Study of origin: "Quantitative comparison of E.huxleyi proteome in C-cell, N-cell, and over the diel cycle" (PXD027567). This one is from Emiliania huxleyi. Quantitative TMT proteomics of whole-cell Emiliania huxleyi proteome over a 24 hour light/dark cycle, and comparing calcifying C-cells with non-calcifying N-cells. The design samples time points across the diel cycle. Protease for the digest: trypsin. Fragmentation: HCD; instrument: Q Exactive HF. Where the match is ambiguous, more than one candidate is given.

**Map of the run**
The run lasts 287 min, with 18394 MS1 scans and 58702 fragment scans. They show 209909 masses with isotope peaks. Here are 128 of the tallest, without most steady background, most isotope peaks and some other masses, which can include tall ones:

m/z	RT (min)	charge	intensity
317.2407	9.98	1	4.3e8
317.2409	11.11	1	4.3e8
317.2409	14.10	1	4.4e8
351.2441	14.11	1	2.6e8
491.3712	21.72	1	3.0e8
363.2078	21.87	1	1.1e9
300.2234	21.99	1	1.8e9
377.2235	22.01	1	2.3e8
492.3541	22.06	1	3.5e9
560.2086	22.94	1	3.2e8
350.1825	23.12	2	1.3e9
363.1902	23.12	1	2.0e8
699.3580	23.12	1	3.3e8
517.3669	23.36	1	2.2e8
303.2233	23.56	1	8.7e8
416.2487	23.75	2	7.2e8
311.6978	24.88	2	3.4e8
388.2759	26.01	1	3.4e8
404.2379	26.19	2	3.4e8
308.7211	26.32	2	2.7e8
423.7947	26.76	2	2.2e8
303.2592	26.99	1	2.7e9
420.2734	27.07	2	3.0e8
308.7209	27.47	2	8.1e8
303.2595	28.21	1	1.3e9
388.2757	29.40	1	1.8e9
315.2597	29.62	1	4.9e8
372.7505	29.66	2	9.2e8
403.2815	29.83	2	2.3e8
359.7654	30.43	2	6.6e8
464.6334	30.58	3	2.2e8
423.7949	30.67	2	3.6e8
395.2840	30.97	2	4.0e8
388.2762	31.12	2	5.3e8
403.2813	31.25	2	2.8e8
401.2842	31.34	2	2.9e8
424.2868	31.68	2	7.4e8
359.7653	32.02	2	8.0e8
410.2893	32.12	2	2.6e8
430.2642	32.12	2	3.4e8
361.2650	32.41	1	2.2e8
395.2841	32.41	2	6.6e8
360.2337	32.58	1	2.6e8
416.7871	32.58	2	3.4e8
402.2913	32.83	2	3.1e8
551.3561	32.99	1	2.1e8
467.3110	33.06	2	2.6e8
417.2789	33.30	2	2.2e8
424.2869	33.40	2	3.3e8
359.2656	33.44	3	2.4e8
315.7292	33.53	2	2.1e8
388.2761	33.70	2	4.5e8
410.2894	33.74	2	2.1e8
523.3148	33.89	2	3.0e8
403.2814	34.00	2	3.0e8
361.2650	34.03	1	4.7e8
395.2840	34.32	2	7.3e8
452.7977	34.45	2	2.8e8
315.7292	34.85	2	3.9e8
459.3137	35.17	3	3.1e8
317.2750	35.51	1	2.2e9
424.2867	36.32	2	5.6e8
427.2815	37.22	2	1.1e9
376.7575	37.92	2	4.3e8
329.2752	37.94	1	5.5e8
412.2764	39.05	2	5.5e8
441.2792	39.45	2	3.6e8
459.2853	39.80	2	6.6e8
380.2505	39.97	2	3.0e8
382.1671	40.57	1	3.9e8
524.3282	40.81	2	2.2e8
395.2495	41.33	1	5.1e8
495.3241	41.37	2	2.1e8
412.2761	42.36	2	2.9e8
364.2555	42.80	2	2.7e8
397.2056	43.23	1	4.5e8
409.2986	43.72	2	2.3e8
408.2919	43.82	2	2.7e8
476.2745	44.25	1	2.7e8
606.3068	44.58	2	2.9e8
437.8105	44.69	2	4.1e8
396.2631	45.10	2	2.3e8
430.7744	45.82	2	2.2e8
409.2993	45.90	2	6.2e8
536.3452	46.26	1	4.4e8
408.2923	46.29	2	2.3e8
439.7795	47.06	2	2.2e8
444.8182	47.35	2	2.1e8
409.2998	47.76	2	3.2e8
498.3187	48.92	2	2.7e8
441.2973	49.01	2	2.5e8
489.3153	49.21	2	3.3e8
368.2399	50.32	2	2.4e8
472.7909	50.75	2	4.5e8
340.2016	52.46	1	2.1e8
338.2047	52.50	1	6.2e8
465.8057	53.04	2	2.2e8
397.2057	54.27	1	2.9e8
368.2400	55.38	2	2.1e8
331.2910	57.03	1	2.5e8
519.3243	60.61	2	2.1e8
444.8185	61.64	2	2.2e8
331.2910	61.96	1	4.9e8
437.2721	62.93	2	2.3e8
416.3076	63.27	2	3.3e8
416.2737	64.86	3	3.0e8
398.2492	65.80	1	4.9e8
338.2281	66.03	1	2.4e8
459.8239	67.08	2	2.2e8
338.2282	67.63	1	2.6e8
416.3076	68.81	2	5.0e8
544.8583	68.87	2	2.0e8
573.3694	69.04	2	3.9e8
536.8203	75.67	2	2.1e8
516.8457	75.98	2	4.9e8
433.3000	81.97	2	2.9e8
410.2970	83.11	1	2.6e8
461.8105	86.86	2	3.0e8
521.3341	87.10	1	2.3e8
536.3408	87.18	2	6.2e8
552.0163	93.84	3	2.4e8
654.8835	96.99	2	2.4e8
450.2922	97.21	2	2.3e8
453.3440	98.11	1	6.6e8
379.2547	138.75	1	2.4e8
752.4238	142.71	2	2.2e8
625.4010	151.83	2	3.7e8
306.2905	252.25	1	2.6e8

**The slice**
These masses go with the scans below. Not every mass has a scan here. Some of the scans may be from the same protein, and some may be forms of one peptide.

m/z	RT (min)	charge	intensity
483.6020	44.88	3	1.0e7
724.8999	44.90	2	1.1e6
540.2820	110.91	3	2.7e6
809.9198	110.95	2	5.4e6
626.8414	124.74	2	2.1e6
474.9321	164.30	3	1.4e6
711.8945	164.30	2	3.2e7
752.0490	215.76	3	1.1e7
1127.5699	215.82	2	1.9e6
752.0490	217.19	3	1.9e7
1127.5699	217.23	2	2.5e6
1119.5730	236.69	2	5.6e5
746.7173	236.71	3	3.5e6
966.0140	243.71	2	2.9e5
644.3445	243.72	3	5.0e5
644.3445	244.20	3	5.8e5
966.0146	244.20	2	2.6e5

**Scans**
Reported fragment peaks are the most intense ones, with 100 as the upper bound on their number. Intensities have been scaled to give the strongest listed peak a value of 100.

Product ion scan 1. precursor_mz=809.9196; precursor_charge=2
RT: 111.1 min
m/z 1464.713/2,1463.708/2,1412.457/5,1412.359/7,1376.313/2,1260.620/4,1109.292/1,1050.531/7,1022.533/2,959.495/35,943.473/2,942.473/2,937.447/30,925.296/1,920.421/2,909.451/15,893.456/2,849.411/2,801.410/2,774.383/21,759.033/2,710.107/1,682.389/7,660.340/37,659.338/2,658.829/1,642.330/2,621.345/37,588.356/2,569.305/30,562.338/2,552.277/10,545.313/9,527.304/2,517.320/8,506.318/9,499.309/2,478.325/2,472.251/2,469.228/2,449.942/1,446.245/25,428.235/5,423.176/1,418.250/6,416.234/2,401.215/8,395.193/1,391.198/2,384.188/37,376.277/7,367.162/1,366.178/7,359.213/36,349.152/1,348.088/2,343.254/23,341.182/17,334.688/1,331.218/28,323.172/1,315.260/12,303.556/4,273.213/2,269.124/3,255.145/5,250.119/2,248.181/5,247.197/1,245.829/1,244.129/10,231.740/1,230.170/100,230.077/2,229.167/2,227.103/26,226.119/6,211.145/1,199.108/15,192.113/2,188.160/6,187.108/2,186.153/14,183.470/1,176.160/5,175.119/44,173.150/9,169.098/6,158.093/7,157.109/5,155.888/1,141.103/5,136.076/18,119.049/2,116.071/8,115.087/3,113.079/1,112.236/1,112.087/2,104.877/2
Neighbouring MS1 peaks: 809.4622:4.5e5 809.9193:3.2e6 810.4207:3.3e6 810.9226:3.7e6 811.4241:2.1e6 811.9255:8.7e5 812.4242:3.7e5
What each peak is: 230.170: tag ion; 175.119: y1; 660.340: b4; 384.188: y3-NH3; 359.213: b1; 959.495: y8; 569.305: y5; 937.447: b6; 331.218: a1; 227.103: internal PE; 446.245: b2; 774.383: b5; 136.076: immonium Y; 909.451: a6; 199.108: internal PE-CO; 552.277: y5-NH3; 545.313: b3; 517.320: a3; 401.215: y3; 158.093: y1-NH3; 682.389: y6; 1050.531: b7; 169.098: internal PA; 418.250: a2; 428.235: b2-H2O; 157.109: y1-H2O; 141.103: internal PA-CO; 1260.620: y11; 112.087: immonium R-NH3; 801.410: precursor-NH3^2; 472.251: y4; 1022.533: a7; 391.198: internal NYI; 642.330: b4-H2O; 943.473: y8-NH3 iso1; 942.473: y8-NH3; 527.304: b3-H2O; 230.077: internal DN; 187.108: internal SV; 920.421: b6-NH3; 395.193: internal PAPE; 211.145: internal IP
Ranked matches:
  [TMT6plex]-ESVDNYIPAPER	99%
Source protein: Elongation factor Tu, chloroplastic (tufA, Q4G342)

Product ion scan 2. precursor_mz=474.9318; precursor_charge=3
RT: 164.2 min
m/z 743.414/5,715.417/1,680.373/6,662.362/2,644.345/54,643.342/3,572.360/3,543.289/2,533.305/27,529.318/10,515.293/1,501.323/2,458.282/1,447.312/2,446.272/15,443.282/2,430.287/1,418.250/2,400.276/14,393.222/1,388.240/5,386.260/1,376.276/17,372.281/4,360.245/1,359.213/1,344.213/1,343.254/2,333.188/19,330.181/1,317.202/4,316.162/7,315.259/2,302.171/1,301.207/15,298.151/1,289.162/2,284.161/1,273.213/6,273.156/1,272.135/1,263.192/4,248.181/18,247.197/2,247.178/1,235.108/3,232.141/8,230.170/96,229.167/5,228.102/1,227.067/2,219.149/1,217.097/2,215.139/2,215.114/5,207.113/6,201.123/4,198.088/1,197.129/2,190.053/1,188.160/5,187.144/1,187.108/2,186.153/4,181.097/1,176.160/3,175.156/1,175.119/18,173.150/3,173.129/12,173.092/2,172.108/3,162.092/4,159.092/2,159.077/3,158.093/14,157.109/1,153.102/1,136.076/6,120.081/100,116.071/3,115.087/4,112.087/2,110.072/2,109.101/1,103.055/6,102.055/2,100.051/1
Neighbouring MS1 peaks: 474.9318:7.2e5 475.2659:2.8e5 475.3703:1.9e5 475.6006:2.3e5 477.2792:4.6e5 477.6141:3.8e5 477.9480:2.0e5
What each peak is: 120.081: immonium F; 230.170: tag ion; 644.345: b4; 533.305: y5; 333.188: y3; 175.119: y1; 446.272: y4; 301.207: b1; 158.093: y1-NH3; 400.276: b2; 173.129: internal SI-CO; 529.318: b3; 232.141: y2; 316.162: y3-NH3; 680.373: y6; 273.213: a1; 207.113: internal FS-CO; 215.114: y2-NH3; 743.414: b5; 201.123: internal SI; 372.281: a2; 159.077: internal TG; 235.108: internal FS; 112.087: immonium R-NH3; 102.055: immonium E; 501.323: a3; 215.139: internal IT; 662.362: y6-H2O; 197.129: internal IT-H2O; 217.097: internal FS-H2O; 157.109: y1-H2O; 187.144: internal IT-CO; 515.293: y5-H2O; 715.417: a5; 302.171: internal SIT; 284.161: internal SIT-H2O
Ranked matches:
  [TMT6plex]-AVEDVFSITGR	99%
Source protein: Elongation factor Tu, chloroplastic (tufA, Q4G342)

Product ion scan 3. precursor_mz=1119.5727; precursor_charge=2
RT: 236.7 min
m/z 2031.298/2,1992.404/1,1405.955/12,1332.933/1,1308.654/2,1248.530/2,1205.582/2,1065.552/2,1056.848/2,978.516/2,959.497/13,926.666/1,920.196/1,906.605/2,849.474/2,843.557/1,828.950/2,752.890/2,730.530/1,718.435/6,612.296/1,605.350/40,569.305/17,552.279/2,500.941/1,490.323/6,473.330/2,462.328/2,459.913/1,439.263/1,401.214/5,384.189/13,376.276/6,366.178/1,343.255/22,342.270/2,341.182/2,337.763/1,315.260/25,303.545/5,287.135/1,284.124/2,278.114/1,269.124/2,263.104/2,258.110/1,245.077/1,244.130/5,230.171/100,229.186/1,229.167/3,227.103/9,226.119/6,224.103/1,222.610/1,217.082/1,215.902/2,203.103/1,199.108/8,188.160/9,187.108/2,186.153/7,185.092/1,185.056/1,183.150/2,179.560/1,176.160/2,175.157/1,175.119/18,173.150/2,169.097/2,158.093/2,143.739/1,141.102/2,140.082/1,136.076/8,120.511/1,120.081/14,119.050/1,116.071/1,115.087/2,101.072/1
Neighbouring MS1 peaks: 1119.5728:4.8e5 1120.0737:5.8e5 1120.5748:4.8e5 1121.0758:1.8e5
Relative to scan 1, the neutral mass is about 619.31 Da heavier. The peaks in common include that scan's y1, y3, y5 and y8. Shifted by that mass: scan 1's b1 to 978.516 (b6 here), b2 to 1065.552 (b7 here).
What each peak is: 230.171: tag ion; 605.350: b3; 315.260: a1; 343.255: b1; 175.119: y1; 569.305: y5; 120.081: immonium F; 384.189: y3-NH3; 959.497: y8; 227.103: internal PE; 199.108: internal PE-CO; 136.076: immonium Y; 490.323: b2; 718.435: b4; 401.214: y3; 552.279: y5-NH3; 158.093: y1-NH3; 978.516: b6; 462.328: a2; 849.474: b5; 141.102: internal PA-CO; 263.104: internal FD; 169.097: internal PA; 187.108: internal SV; 1065.552: b7; 287.135: y2-NH3; 217.082: internal ES; 278.114: internal NY
Ranked matches:
  [TMT6plex]-IFDLMESVDNYIPAPER	99%
Source protein: Elongation factor Tu, chloroplastic (tufA, Q4G342)

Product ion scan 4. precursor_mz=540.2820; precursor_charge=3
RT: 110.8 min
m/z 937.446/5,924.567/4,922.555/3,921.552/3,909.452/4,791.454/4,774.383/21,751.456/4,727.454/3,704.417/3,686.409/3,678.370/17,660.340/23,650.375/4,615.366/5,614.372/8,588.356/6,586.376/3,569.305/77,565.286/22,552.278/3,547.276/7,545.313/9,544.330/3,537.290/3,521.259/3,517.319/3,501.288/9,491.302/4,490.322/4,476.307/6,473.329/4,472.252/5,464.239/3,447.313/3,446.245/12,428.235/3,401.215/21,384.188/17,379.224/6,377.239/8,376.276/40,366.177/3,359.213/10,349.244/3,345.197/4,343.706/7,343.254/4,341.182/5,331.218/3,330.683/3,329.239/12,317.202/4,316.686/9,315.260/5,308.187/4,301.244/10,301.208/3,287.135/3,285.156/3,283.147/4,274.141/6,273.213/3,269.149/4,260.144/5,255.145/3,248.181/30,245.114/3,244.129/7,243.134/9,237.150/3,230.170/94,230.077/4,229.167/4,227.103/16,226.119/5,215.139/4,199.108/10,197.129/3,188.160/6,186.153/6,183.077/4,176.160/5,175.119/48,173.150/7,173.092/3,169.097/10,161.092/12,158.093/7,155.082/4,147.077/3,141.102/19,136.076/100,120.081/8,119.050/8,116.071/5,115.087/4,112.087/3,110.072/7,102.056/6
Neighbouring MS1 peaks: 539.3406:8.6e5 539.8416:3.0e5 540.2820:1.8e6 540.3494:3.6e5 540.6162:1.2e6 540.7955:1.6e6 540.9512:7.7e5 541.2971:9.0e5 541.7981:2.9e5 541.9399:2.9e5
The same neutral mass as scan 1, in a different charge state and at about the same time. The peaks in common include scan 1's b3, b4, b5, b6, y1, y3, y4 and y5.
What each peak is: 136.076: immonium Y; 230.170: tag ion; 569.305: y5; 175.119: y1; 660.340: b4; 774.383: b5; 401.215: y3; 384.188: y3-NH3; 446.245: b2; 359.213: b1; 545.313: b3; 158.093: y1-NH3; 102.056: immonium E; 472.252: y4; 937.446: b6; 909.452: a6; 112.087: immonium R-NH3; 552.278: y5-NH3; 285.156: y5^2; 428.235: b2-H2O; 331.218: a1; 517.319: a3; 287.135: y2-NH3
Ranked matches:
  [TMT6plex]-ESVDNYIPAPER	99%
Source protein: Elongation factor Tu, chloroplastic (tufA, Q4G342)

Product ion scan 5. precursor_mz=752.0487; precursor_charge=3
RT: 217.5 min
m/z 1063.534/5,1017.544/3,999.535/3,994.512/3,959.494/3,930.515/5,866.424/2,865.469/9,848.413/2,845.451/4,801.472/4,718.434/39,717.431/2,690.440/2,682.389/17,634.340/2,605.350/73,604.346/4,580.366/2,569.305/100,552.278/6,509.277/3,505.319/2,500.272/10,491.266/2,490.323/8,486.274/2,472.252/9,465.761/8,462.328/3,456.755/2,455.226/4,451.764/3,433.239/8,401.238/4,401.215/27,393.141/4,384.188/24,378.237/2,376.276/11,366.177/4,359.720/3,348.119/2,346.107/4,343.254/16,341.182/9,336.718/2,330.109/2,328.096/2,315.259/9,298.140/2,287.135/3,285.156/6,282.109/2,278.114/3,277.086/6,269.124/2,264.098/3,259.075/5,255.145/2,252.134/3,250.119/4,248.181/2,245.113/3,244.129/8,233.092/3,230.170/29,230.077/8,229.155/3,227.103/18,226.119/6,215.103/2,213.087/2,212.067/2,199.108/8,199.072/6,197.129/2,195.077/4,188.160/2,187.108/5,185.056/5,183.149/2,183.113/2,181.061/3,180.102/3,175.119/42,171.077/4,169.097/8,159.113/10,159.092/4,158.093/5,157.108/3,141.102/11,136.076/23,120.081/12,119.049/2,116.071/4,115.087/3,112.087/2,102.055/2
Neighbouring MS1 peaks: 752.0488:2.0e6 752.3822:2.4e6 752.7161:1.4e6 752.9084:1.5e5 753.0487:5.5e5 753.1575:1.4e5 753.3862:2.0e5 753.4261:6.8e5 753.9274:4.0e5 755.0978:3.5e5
Against scan 3, this peptide measures about 15.99 Da heavier. Shared peaks include scan 3's b1, b2, b3, b4, y1, y3, y5 and y8. Moved by the same mass: that scan's b5 to 865.469, b6 to 994.512.
What each peak is: 569.305: y5; 605.350: b3; 175.119: y1; 718.434: b4; 230.170: tag ion; 401.215: y3; 384.188: y3-NH3; 136.076: immonium Y; 227.103: internal PE; 682.389: y6; 343.254: b1; 120.081: immonium F; 141.102: internal PA-CO; 159.113: internal SV-CO; 472.252: y4; 315.259: a1; 865.469: b5; 230.077: internal DN; 169.097: internal PA; 199.108: internal PE-CO; 490.323: b2; 277.086: internal M[Oxidation]E; 285.156: y5^2; 552.278: y5-NH3; 259.075: internal M[Oxidation]E-H2O; 187.108: internal SV; 1063.534: b7-H2O; 158.093: y1-NH3; 930.515: b6-CH4SO; 250.119: internal NY-CO; 801.472: b5-CH4SO; 845.451: y7; 393.141: internal DNY; 455.226: y4-NH3; 994.512: b6; 278.114: internal NY; 287.135: y2-NH3; 157.108: y1-H2O; 462.328: a2; 1017.544: b7-CH4SO; 959.494: y8; 298.140: internal APE; 215.103: internal VD; 690.440: a4; 102.055: immonium E; 112.087: immonium R-NH3
Ranked matches:
  [TMT6plex]-IFDLM[Oxidation]ESVDNYIPAPER	99%
Source protein: Elongation factor Tu, chloroplastic (tufA, Q4G342)

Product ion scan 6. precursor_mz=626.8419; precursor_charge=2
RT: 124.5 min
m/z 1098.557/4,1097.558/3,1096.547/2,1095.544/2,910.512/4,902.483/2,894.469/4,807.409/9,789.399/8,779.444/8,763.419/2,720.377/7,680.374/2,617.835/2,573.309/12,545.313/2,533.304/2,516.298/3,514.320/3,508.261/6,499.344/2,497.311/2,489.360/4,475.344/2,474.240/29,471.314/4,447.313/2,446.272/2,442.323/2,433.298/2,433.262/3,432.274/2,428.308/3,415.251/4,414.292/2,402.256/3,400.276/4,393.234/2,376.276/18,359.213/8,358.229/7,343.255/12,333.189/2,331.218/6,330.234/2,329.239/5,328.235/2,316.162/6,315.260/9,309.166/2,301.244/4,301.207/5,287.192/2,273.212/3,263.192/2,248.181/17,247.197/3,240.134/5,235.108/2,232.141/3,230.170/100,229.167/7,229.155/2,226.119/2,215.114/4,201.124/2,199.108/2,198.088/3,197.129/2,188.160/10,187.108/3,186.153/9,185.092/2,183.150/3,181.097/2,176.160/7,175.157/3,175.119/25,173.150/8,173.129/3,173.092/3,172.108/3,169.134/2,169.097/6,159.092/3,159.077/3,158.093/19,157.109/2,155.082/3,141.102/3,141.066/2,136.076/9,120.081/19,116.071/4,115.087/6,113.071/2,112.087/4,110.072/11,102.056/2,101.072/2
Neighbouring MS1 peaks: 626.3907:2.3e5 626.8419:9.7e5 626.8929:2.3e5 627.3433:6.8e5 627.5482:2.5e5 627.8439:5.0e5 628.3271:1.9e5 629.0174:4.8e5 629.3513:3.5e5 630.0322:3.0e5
Relative to scan 2, the neutral mass is about 170.10 Da lighter. The peaks in common include that scan's y1, y2, y3, y4, y5 and y6. Moved by the same mass: that scan's b3 to 359.213 (b1 here), b4 to 474.240 (b2 here), b5 to 573.309 (b3 here).
What each peak is: 230.170: tag ion; 474.240: b2; 175.119: y1; 120.081: immonium F; 158.093: y1-NH3; 573.309: b3; 807.409: b5; 789.399: b5-H2O; 359.213: b1; 779.444: y7; 720.377: b4; 331.218: a1; 316.162: y3-NH3; 215.114: y2-NH3; 112.087: immonium R-NH3; 894.469: y8; 232.141: y2; 680.374: y6; 333.189: y3; 902.483: b6-H2O; 533.304: y5; 157.109: y1-H2O; 102.056: immonium E; 545.313: a3; 446.272: y4; 617.835: precursor-H2O^2
Ranked matches:
  [TMT6plex]-EDVFSITGR	99%
Source protein: Elongation factor Tu, chloroplastic (tufA, Q4G342)

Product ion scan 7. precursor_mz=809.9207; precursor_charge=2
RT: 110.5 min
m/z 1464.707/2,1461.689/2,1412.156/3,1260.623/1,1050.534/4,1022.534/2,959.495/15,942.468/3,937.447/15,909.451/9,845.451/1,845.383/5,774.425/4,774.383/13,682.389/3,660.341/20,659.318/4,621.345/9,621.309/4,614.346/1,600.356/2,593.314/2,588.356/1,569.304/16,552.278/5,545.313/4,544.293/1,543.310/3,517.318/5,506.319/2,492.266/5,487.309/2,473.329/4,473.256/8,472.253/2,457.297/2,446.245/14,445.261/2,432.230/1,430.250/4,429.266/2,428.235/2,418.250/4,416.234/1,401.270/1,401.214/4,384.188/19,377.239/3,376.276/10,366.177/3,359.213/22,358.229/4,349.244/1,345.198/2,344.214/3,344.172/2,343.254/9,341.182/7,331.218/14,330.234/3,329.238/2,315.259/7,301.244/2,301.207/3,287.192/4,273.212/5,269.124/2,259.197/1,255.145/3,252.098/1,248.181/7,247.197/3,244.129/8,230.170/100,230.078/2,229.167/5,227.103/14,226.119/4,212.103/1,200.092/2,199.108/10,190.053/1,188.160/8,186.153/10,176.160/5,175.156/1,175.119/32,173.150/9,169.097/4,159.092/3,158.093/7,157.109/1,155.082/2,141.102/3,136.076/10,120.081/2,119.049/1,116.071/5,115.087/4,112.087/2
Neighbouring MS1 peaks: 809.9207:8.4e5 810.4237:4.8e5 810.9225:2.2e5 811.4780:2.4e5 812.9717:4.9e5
Same precursor as scan 1. Shared peaks include scan 1's b7, y1, y3, y4, y5, y6, y8 and y11.
What each peak is: 230.170: tag ion; 175.119: y1; 359.213: b1; 660.341: b4; 384.188: y3-NH3; 569.304: y5; 959.495: y8; 937.447: b6; 331.218: a1; 446.245: b2; 774.383: b5; 136.076: immonium Y; 909.451: a6; 158.093: y1-NH3; 552.278: y5-NH3; 517.318: a3; 418.250: a2; 545.313: b3; 1050.534: b7; 401.214: y3; 942.468: y8-NH3; 682.389: y6; 112.087: immonium R-NH3; 472.253: y4; 1022.534: a7; 428.235: b2-H2O; 845.451: y7; 157.109: y1-H2O; 1260.623: y11
Ranked matches:
  [TMT6plex]-ESVDNYIPAPER	99%
Source protein: Elongation factor Tu, chloroplastic (tufA, Q4G342)

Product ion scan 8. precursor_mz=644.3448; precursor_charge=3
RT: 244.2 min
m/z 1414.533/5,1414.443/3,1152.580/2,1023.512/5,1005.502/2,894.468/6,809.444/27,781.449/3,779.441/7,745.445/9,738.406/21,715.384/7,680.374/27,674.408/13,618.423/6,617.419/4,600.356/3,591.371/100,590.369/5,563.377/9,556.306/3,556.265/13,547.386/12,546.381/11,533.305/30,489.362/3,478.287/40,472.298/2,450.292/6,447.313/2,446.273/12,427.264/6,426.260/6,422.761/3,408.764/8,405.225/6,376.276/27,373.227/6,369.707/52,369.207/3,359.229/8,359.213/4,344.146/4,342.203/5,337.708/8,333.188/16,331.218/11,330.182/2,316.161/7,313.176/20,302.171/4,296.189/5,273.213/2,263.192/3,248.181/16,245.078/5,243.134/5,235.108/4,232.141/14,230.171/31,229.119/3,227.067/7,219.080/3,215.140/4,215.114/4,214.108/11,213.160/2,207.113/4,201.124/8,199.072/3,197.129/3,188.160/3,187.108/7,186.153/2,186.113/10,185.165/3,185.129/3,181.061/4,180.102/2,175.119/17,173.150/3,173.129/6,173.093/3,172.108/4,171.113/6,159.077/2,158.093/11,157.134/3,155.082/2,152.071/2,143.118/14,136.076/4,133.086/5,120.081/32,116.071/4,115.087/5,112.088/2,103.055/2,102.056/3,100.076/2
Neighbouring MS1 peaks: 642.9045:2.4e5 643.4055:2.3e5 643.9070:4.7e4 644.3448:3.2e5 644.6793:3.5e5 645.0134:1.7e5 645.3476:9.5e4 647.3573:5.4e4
Compared with scan 2, this peptide measures about 508.24 Da heavier. Shared peaks include that scan's y1, y2, y3, y4, y5 and y6. Shifted by that mass: that scan's b1 to 809.444 (b5 here), b4 to 1152.580 (b8 here).
What each peak is: 591.371: b3; 478.287: b2; 120.081: immonium F; 230.171: tag ion; 533.305: y5; 809.444: b5; 680.374: y6; 738.406: b4; 175.119: y1; 333.188: y3; 143.118: internal AV-CO; 232.141: y2; 674.408: b4-CH4SO; 446.273: y4; 158.093: y1-NH3; 331.218: b1; 745.445: b5-CH4SO; 563.377: a3; 201.124: internal SI; 227.067: internal ED-H2O; 316.161: y3-NH3; 779.441: y7; 173.129: internal SI-CO; 171.113: internal AV; 894.468: y8; 450.292: a2; 245.078: internal ED; 1023.512: y9; 215.114: y2-NH3; 344.146: internal VED; 207.113: internal FS-CO; 235.108: internal FS; 215.140: internal IT; 302.171: internal SIT; 102.056: immonium E; 219.080: internal M[Oxidation]A; 229.119: internal VE; 197.129: internal IT-H2O; 781.449: a5; 112.088: immonium R-NH3; 1152.580: b8; 159.077: internal TG; 1005.502: y9-H2O
Ranked matches:
  [TMT6plex]-TFLM[Oxidation]AVEDVFSITGR	99%
Source protein: Elongation factor Tu, chloroplastic (tufA, Q4G342)

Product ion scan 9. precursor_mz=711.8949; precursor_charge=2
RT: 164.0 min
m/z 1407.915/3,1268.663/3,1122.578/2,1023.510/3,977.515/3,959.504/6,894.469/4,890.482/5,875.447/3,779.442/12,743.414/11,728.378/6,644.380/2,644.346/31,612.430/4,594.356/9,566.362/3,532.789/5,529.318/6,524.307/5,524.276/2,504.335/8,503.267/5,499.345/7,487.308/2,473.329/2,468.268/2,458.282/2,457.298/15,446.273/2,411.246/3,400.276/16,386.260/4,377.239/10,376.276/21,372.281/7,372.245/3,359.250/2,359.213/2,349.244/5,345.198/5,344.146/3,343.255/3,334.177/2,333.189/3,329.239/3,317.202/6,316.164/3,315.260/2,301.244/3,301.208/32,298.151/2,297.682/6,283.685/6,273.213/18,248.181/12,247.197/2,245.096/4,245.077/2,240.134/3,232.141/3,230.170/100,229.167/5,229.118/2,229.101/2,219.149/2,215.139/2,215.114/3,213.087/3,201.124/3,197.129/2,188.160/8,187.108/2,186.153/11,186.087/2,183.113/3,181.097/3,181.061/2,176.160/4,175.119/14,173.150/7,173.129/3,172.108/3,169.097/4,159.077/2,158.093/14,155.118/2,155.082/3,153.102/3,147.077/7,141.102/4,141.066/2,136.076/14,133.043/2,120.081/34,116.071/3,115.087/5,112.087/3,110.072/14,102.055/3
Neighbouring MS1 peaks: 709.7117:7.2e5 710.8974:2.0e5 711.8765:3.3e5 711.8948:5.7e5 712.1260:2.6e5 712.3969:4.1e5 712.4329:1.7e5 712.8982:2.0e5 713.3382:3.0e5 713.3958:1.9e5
The same neutral mass as scan 2, at another charge and at about the same time. Shared peaks include scan 2's b2, b3, b4, b5, y1, y2, y3 and y4.
What each peak is: 230.170: tag ion; 120.081: immonium F; 301.208: b1; 644.346: b4; 273.213: a1; 400.276: b2; 175.119: y1; 158.093: y1-NH3; 779.442: y7; 743.414: b5; 372.281: a2; 959.504: b7-H2O; 529.318: b3; 890.482: b6; 894.469: y8; 977.515: b7; 112.087: immonium R-NH3; 344.146: internal VED; 316.164: y3-NH3; 232.141: y2; 215.114: y2-NH3; 102.055: immonium E; 333.189: y3; 1023.510: y9; 1122.578: y10; 334.177: internal VFS; 446.273: y4
Ranked matches:
  [TMT6plex]-AVEDVFSITGR	99%
Source protein: Elongation factor Tu, chloroplastic (tufA, Q4G342)

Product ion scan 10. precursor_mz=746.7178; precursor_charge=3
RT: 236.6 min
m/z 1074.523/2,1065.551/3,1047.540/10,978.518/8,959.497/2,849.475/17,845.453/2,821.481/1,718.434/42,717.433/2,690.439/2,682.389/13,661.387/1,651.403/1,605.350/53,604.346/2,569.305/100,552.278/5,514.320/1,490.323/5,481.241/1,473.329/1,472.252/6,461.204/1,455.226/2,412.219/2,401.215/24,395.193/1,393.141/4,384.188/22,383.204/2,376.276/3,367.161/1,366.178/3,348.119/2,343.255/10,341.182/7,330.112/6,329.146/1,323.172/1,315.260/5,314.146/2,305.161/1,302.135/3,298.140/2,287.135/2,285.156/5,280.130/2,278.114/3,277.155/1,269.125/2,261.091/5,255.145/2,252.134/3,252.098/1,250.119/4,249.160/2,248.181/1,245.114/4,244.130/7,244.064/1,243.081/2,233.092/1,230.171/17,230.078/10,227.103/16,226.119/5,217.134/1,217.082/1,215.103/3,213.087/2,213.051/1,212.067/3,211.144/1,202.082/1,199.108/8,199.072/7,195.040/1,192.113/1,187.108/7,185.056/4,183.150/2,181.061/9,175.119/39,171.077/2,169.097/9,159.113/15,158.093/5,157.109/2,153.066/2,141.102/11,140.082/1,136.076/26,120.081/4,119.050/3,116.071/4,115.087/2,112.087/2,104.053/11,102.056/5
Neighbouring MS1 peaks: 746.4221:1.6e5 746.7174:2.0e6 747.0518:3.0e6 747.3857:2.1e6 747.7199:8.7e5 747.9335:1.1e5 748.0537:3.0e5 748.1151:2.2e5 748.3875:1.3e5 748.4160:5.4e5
The same neutral mass as scan 3, in a different charge state and at about the same time. The peaks in common include that scan's b4, b5, b6, b7, y1, y3, y5 and y8.
What each peak is: 569.305: y5; 605.350: b3; 718.434: b4; 175.119: y1; 136.076: immonium Y; 401.215: y3; 384.188: y3-NH3; 849.475: b5; 230.171: tag ion; 227.103: internal PE; 159.113: internal SV-CO; 682.389: y6; 104.053: immonium M; 141.102: internal PA-CO; 343.255: b1; 230.078: internal DN; 1047.540: b7-H2O; 169.097: internal PA; 199.108: internal PE-CO; 978.518: b6; 199.072: internal ES-H2O; 187.108: internal SV; 472.252: y4; 102.056: immonium E; 552.278: y5-NH3; 315.260: a1; 261.091: internal ME; 285.156: y5^2; 490.323: b2; 158.093: y1-NH3; 250.119: internal NY-CO; 120.081: immonium F; 393.141: internal DNY; 215.103: internal VD; 302.135: internal SVD; 1065.551: b7; 278.114: internal NY; 157.109: y1-H2O; 383.204: y3-H2O; 298.140: internal APE; 455.226: y4-NH3; 1074.523: y9; 183.150: internal IP-CO; 845.453: y7; 287.135: y2-NH3; 280.130: internal APE-H2O; 959.497: y8; 243.081: internal ME-H2O; 112.087: immonium R-NH3; 249.160: internal YI-CO; 690.439: a4; 821.481: a5; 211.144: internal IP; 277.155: internal YI; 461.204: internal LMES; 217.082: internal ES; 329.146: internal VDN; 202.082: internal DN-CO; 395.193: internal PAPE
Ranked matches:
  [TMT6plex]-IFDLMESVDNYIPAPER	99%
Source protein: Elongation factor Tu, chloroplastic (tufA, Q4G342)

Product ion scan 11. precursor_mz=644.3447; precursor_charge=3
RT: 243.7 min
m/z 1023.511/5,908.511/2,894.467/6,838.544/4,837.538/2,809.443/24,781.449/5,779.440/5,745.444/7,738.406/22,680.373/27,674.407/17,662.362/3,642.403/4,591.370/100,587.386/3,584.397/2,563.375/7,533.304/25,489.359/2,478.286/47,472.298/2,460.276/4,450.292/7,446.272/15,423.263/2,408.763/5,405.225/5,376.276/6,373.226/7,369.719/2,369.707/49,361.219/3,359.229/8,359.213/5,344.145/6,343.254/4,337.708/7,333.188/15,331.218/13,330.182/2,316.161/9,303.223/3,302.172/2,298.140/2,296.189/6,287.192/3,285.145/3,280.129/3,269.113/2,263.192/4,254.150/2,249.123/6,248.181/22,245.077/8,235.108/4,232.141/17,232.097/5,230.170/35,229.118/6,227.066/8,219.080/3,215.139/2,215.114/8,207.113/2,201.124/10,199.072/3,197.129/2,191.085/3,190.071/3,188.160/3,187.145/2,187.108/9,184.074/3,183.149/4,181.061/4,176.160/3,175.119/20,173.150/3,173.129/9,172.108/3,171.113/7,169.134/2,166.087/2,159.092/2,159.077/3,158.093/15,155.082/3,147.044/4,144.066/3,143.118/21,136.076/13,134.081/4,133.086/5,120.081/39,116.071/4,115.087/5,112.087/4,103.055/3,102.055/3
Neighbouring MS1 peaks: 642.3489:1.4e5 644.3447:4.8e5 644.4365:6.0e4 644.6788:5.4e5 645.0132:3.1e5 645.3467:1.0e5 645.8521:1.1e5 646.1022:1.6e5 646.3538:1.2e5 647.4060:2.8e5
The same precursor as scan 8. Shared peaks include that scan's y2, y3, y4, y5, y6, y7, y8 and y9.
What each peak is: 591.370: b3; 478.286: b2; 120.081: immonium F; 230.170: tag ion; 680.373: y6; 533.304: y5; 809.443: b5; 738.406: b4; 143.118: internal AV-CO; 175.119: y1; 232.141: y2; 674.407: b4-CH4SO; 158.093: y1-NH3; 333.188: y3; 446.272: y4; 331.218: b1; 201.124: internal SI; 316.161: y3-NH3; 173.129: internal SI-CO; 245.077: internal ED; 215.114: y2-NH3; 227.066: internal ED-H2O; 171.113: internal AV; 450.292: a2; 745.444: b5-CH4SO; 563.375: a3; 229.118: internal VE; 344.145: internal VED; 894.467: y8; 781.449: a5; 779.440: y7; 1023.511: y9; 112.087: immonium R-NH3; 235.108: internal FS; 460.276: b2-H2O; 303.223: a1; 159.077: internal TG; 191.085: internal M[Oxidation]A-CO; 219.080: internal M[Oxidation]A; 662.362: y6-H2O; 102.055: immonium E; 187.145: internal IT-CO; 197.129: internal IT-H2O; 215.139: internal IT; 207.113: internal FS-CO; 302.172: internal SIT; 908.511: b6
Ranked matches:
  [TMT6plex]-TFLM[Oxidation]AVEDVFSITGR	99%
Source protein: Elongation factor Tu, chloroplastic (tufA, Q4G342)

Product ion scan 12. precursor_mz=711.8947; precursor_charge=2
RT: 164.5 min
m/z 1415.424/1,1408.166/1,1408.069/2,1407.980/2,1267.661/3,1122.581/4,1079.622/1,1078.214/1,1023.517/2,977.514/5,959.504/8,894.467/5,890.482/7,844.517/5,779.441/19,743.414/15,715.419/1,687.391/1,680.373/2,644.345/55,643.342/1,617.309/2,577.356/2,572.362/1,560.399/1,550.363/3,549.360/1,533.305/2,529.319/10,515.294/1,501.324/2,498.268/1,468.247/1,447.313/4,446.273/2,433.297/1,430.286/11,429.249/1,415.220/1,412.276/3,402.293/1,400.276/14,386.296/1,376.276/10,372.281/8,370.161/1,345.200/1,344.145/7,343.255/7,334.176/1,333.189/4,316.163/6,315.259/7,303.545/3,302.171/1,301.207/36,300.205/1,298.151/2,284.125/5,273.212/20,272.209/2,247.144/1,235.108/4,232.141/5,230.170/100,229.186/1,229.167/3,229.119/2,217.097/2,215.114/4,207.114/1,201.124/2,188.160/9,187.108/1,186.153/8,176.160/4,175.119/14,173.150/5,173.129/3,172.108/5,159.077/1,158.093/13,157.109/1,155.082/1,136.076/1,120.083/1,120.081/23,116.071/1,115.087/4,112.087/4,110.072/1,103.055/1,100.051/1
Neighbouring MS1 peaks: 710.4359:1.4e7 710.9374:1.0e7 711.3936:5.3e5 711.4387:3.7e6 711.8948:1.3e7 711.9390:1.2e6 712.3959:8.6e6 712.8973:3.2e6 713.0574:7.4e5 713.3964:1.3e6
The same precursor as scan 9. Recurring here: that scan's y1, y2, y3, y4, y7, y8, y9 and y10.
What each peak is: 230.170: tag ion; 644.345: b4; 301.207: b1; 120.081: immonium F; 273.212: a1; 779.441: y7; 743.414: b5; 175.119: y1; 400.276: b2; 158.093: y1-NH3; 529.319: b3; 372.281: a2; 959.504: b7-H2O; 344.145: internal VED; 890.482: b6; 316.163: y3-NH3; 894.467: y8; 232.141: y2; 977.514: b7; 333.189: y3; 215.114: y2-NH3; 112.087: immonium R-NH3; 235.108: internal FS; 1122.581: y10; 173.129: internal SI-CO; 501.324: a3; 1023.517: y9; 217.097: internal FS-H2O; 201.124: internal SI; 446.273: y4; 680.373: y6; 229.119: internal VE; 533.305: y5; 157.109: y1-H2O; 207.114: internal FS-CO; 429.249: y4-NH3; 334.176: internal VFS; 715.419: a5; 302.171: internal SIT; 247.144: internal VF; 159.077: internal TG; 515.294: y5-H2O
Ranked matches:
  [TMT6plex]-AVEDVFSITGR	99%
Source protein: Elongation factor Tu, chloroplastic (tufA, Q4G342)

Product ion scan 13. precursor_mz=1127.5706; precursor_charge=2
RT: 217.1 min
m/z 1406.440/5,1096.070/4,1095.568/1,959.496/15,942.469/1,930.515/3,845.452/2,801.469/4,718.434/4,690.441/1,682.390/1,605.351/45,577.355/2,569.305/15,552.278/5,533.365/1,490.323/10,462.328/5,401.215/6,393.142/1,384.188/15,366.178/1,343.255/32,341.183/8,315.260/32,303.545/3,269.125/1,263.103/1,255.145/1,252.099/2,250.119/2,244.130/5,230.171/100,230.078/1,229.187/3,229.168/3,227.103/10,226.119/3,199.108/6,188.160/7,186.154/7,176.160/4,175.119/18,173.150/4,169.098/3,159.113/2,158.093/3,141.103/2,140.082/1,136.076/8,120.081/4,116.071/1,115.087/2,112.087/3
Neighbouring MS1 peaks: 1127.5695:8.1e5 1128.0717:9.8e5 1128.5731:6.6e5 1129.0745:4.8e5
Same neutral mass as scan 5, in a different charge state and at about the same time. Recurring here: that scan's b3, b4, y1, y3, y5, y6, y7 and y8.
What each peak is: 230.171: tag ion; 605.351: b3; 343.255: b1; 315.260: a1; 175.119: y1; 569.305: y5; 384.188: y3-NH3; 959.496: y8; 227.103: internal PE; 490.323: b2; 136.076: immonium Y; 199.108: internal PE-CO; 401.215: y3; 462.328: a2; 552.278: y5-NH3; 801.469: b5-CH4SO; 120.081: immonium F; 718.434: b4; 930.515: b6-CH4SO; 158.093: y1-NH3; 169.098: internal PA; 112.087: immonium R-NH3; 141.103: internal PA-CO; 845.452: y7; 577.355: a3; 230.078: internal DN; 942.469: y8-NH3; 1095.568: precursor-CH4SO^2; 393.142: internal DNY; 690.441: a4; 682.390: y6; 263.103: internal FD
Ranked matches:
  [TMT6plex]-IFDLM[Oxidation]ESVDNYIPAPER	99%
Source protein: Elongation factor Tu, chloroplastic (tufA, Q4G342)

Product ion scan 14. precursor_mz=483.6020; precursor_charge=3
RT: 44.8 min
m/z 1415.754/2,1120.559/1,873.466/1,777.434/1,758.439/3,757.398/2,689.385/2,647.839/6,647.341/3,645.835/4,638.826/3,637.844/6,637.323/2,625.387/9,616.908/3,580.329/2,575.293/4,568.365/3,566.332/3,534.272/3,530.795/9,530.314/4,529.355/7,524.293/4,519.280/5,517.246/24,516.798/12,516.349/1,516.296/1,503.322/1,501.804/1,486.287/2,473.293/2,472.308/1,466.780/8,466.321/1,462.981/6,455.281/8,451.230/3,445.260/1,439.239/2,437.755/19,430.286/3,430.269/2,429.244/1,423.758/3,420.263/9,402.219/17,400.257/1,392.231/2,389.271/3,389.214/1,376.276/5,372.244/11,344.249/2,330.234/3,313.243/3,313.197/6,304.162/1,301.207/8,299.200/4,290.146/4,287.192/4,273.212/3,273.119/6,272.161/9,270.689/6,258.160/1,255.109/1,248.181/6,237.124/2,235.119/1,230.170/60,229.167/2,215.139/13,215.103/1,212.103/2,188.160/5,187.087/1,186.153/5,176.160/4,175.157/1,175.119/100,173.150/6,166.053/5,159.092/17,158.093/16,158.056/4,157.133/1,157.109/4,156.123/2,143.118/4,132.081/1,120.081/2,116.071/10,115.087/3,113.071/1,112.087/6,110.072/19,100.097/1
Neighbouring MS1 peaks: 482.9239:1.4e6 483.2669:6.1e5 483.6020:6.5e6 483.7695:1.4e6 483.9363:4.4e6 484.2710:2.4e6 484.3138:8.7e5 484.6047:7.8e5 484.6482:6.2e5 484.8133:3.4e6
What each peak is: 175.119: y1; 230.170: tag ion; 517.246: b3; 437.755: b4^2; 402.219: b2; 159.092: immonium W; 158.093: y1-NH3; 530.795: b5^2; 466.780: y5^2; 637.844: b7^2; 112.087: immonium R-NH3; 273.119: y2-NH3; 157.109: y1-H2O; 575.293: y4; 287.192: b1; 524.293: y6^2; 290.146: y2; 758.439: internal DK[TMT6plex]WV; 580.329: b6^2; 389.214: y3; 429.244: b4-NH3^2
Ranked matches:
  [TMT6plex]-GDDK[TMT6plex]WVDR	99%
Source protein: Elongation factor Tu, chloroplastic (tufA, Q4G342)

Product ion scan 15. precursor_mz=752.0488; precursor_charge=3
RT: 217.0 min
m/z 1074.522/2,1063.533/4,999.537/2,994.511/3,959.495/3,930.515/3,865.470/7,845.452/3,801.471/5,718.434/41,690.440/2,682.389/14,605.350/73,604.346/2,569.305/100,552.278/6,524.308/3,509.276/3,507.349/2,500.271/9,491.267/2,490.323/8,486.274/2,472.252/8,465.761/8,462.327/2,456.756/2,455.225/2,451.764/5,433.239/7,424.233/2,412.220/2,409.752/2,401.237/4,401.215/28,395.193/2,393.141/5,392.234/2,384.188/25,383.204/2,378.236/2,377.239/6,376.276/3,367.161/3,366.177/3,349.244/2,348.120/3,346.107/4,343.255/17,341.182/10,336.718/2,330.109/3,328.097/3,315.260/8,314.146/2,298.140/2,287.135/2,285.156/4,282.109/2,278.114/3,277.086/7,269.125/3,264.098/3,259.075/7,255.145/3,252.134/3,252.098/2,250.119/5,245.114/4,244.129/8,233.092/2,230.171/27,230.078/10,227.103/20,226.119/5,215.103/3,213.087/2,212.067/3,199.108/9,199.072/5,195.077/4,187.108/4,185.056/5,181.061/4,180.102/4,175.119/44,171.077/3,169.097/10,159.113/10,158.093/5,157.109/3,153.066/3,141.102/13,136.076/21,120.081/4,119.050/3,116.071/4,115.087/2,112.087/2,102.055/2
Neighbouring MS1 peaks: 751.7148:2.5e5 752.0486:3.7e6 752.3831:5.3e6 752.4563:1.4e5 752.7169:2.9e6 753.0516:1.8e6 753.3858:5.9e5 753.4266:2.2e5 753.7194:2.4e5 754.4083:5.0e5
The same precursor as scan 5. Recurring here: that scan's y1, y3, y4, y5, y5^2, y6, y7 and y8.
What each peak is: 569.305: y5; 605.350: b3; 175.119: y1; 718.434: b4; 401.215: y3; 230.171: tag ion; 384.188: y3-NH3; 136.076: immonium Y; 227.103: internal PE; 343.255: b1; 682.389: y6; 141.102: internal PA-CO; 169.097: internal PA; 230.078: internal DN; 159.113: internal SV-CO; 199.108: internal PE-CO; 315.260: a1; 490.323: b2; 472.252: y4; 259.075: internal M[Oxidation]E-H2O; 865.470: b5; 277.086: internal M[Oxidation]E; 552.278: y5-NH3; 801.471: b5-CH4SO; 250.119: internal NY-CO; 158.093: y1-NH3; 393.141: internal DNY; 285.156: y5^2; 1063.533: b7-H2O; 187.108: internal SV; 120.081: immonium F; 278.114: internal NY; 959.495: y8; 845.452: y7; 930.515: b6-CH4SO; 994.511: b6; 215.103: internal VD; 157.109: y1-H2O; 690.440: a4; 455.225: y4-NH3; 287.135: y2-NH3; 383.204: y3-H2O; 102.055: immonium E; 1074.522: y9; 298.140: internal APE; 462.327: a2; 112.087: immonium R-NH3; 395.193: internal PAPE
Ranked matches:
  [TMT6plex]-IFDLM[Oxidation]ESVDNYIPAPER	99%
Source protein: Elongation factor Tu, chloroplastic (tufA, Q4G342)

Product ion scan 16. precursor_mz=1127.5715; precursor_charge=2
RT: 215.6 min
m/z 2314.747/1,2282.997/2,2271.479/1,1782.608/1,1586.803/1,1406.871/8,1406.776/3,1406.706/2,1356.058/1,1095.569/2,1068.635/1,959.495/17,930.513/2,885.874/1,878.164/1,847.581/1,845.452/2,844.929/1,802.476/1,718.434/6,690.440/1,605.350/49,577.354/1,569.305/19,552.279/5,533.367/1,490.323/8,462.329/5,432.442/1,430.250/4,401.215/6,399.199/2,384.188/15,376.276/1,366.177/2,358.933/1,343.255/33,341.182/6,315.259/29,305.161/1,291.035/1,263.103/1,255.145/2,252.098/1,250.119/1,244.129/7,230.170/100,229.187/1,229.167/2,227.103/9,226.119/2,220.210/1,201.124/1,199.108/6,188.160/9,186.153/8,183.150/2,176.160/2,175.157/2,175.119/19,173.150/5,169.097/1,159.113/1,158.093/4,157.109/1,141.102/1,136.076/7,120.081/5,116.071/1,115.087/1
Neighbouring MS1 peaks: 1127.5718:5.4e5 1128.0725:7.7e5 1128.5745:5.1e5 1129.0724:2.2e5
Same precursor as scan 13. Shared peaks include that scan's b2, b3, b4, y1, y3, y5, y7 and y8.
What each peak is: 230.170: tag ion; 605.350: b3; 343.255: b1; 315.259: a1; 569.305: y5; 175.119: y1; 959.495: y8; 384.188: y3-NH3; 227.103: internal PE; 490.323: b2; 136.076: immonium Y; 401.215: y3; 718.434: b4; 199.108: internal PE-CO; 120.081: immonium F; 552.279: y5-NH3; 462.329: a2; 158.093: y1-NH3; 930.513: b6-CH4SO; 845.452: y7; 1095.569: precursor-CH4SO^2; 263.103: internal FD; 141.102: internal PA-CO; 157.109: y1-H2O; 169.097: internal PA; 577.354: a3; 690.440: a4
Ranked matches:
  [TMT6plex]-IFDLM[Oxidation]ESVDNYIPAPER	99%
Source protein: Elongation factor Tu, chloroplastic (tufA, Q4G342)

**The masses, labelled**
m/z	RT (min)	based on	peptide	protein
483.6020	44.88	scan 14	[TMT6plex]-GDDK[TMT6plex]WVDR	tufA
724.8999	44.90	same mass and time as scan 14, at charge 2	[TMT6plex]-GDDK[TMT6plex]WVDR	tufA
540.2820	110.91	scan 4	[TMT6plex]-ESVDNYIPAPER	tufA
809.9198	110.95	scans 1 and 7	[TMT6plex]-ESVDNYIPAPER	tufA
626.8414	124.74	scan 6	[TMT6plex]-EDVFSITGR	tufA
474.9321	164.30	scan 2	[TMT6plex]-AVEDVFSITGR	tufA
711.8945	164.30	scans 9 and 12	[TMT6plex]-AVEDVFSITGR	tufA
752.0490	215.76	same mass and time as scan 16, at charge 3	[TMT6plex]-IFDLM[Oxidation]ESVDNYIPAPER	tufA
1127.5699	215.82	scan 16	[TMT6plex]-IFDLM[Oxidation]ESVDNYIPAPER	tufA
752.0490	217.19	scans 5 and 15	[TMT6plex]-IFDLM[Oxidation]ESVDNYIPAPER	tufA
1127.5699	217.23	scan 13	[TMT6plex]-IFDLM[Oxidation]ESVDNYIPAPER	tufA
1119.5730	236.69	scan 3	[TMT6plex]-IFDLMESVDNYIPAPER	tufA
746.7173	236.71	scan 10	[TMT6plex]-IFDLMESVDNYIPAPER	tufA
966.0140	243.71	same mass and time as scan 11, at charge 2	[TMT6plex]-TFLM[Oxidation]AVEDVFSITGR	tufA
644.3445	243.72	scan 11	[TMT6plex]-TFLM[Oxidation]AVEDVFSITGR	tufA
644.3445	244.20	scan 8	[TMT6plex]-TFLM[Oxidation]AVEDVFSITGR	tufA
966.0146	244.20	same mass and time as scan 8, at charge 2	[TMT6plex]-TFLM[Oxidation]AVEDVFSITGR	tufA

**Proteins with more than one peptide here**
- Scans 1, 2, 3, 4, 5, 6, 7, 8, 9, 10, 11, 12, 13, 14, 15 and 16: 6 peptides of Elongation factor Tu, chloroplastic (tufA, Q4G342). These scans cover residues 189-213 and 218-232 of its 407 residues.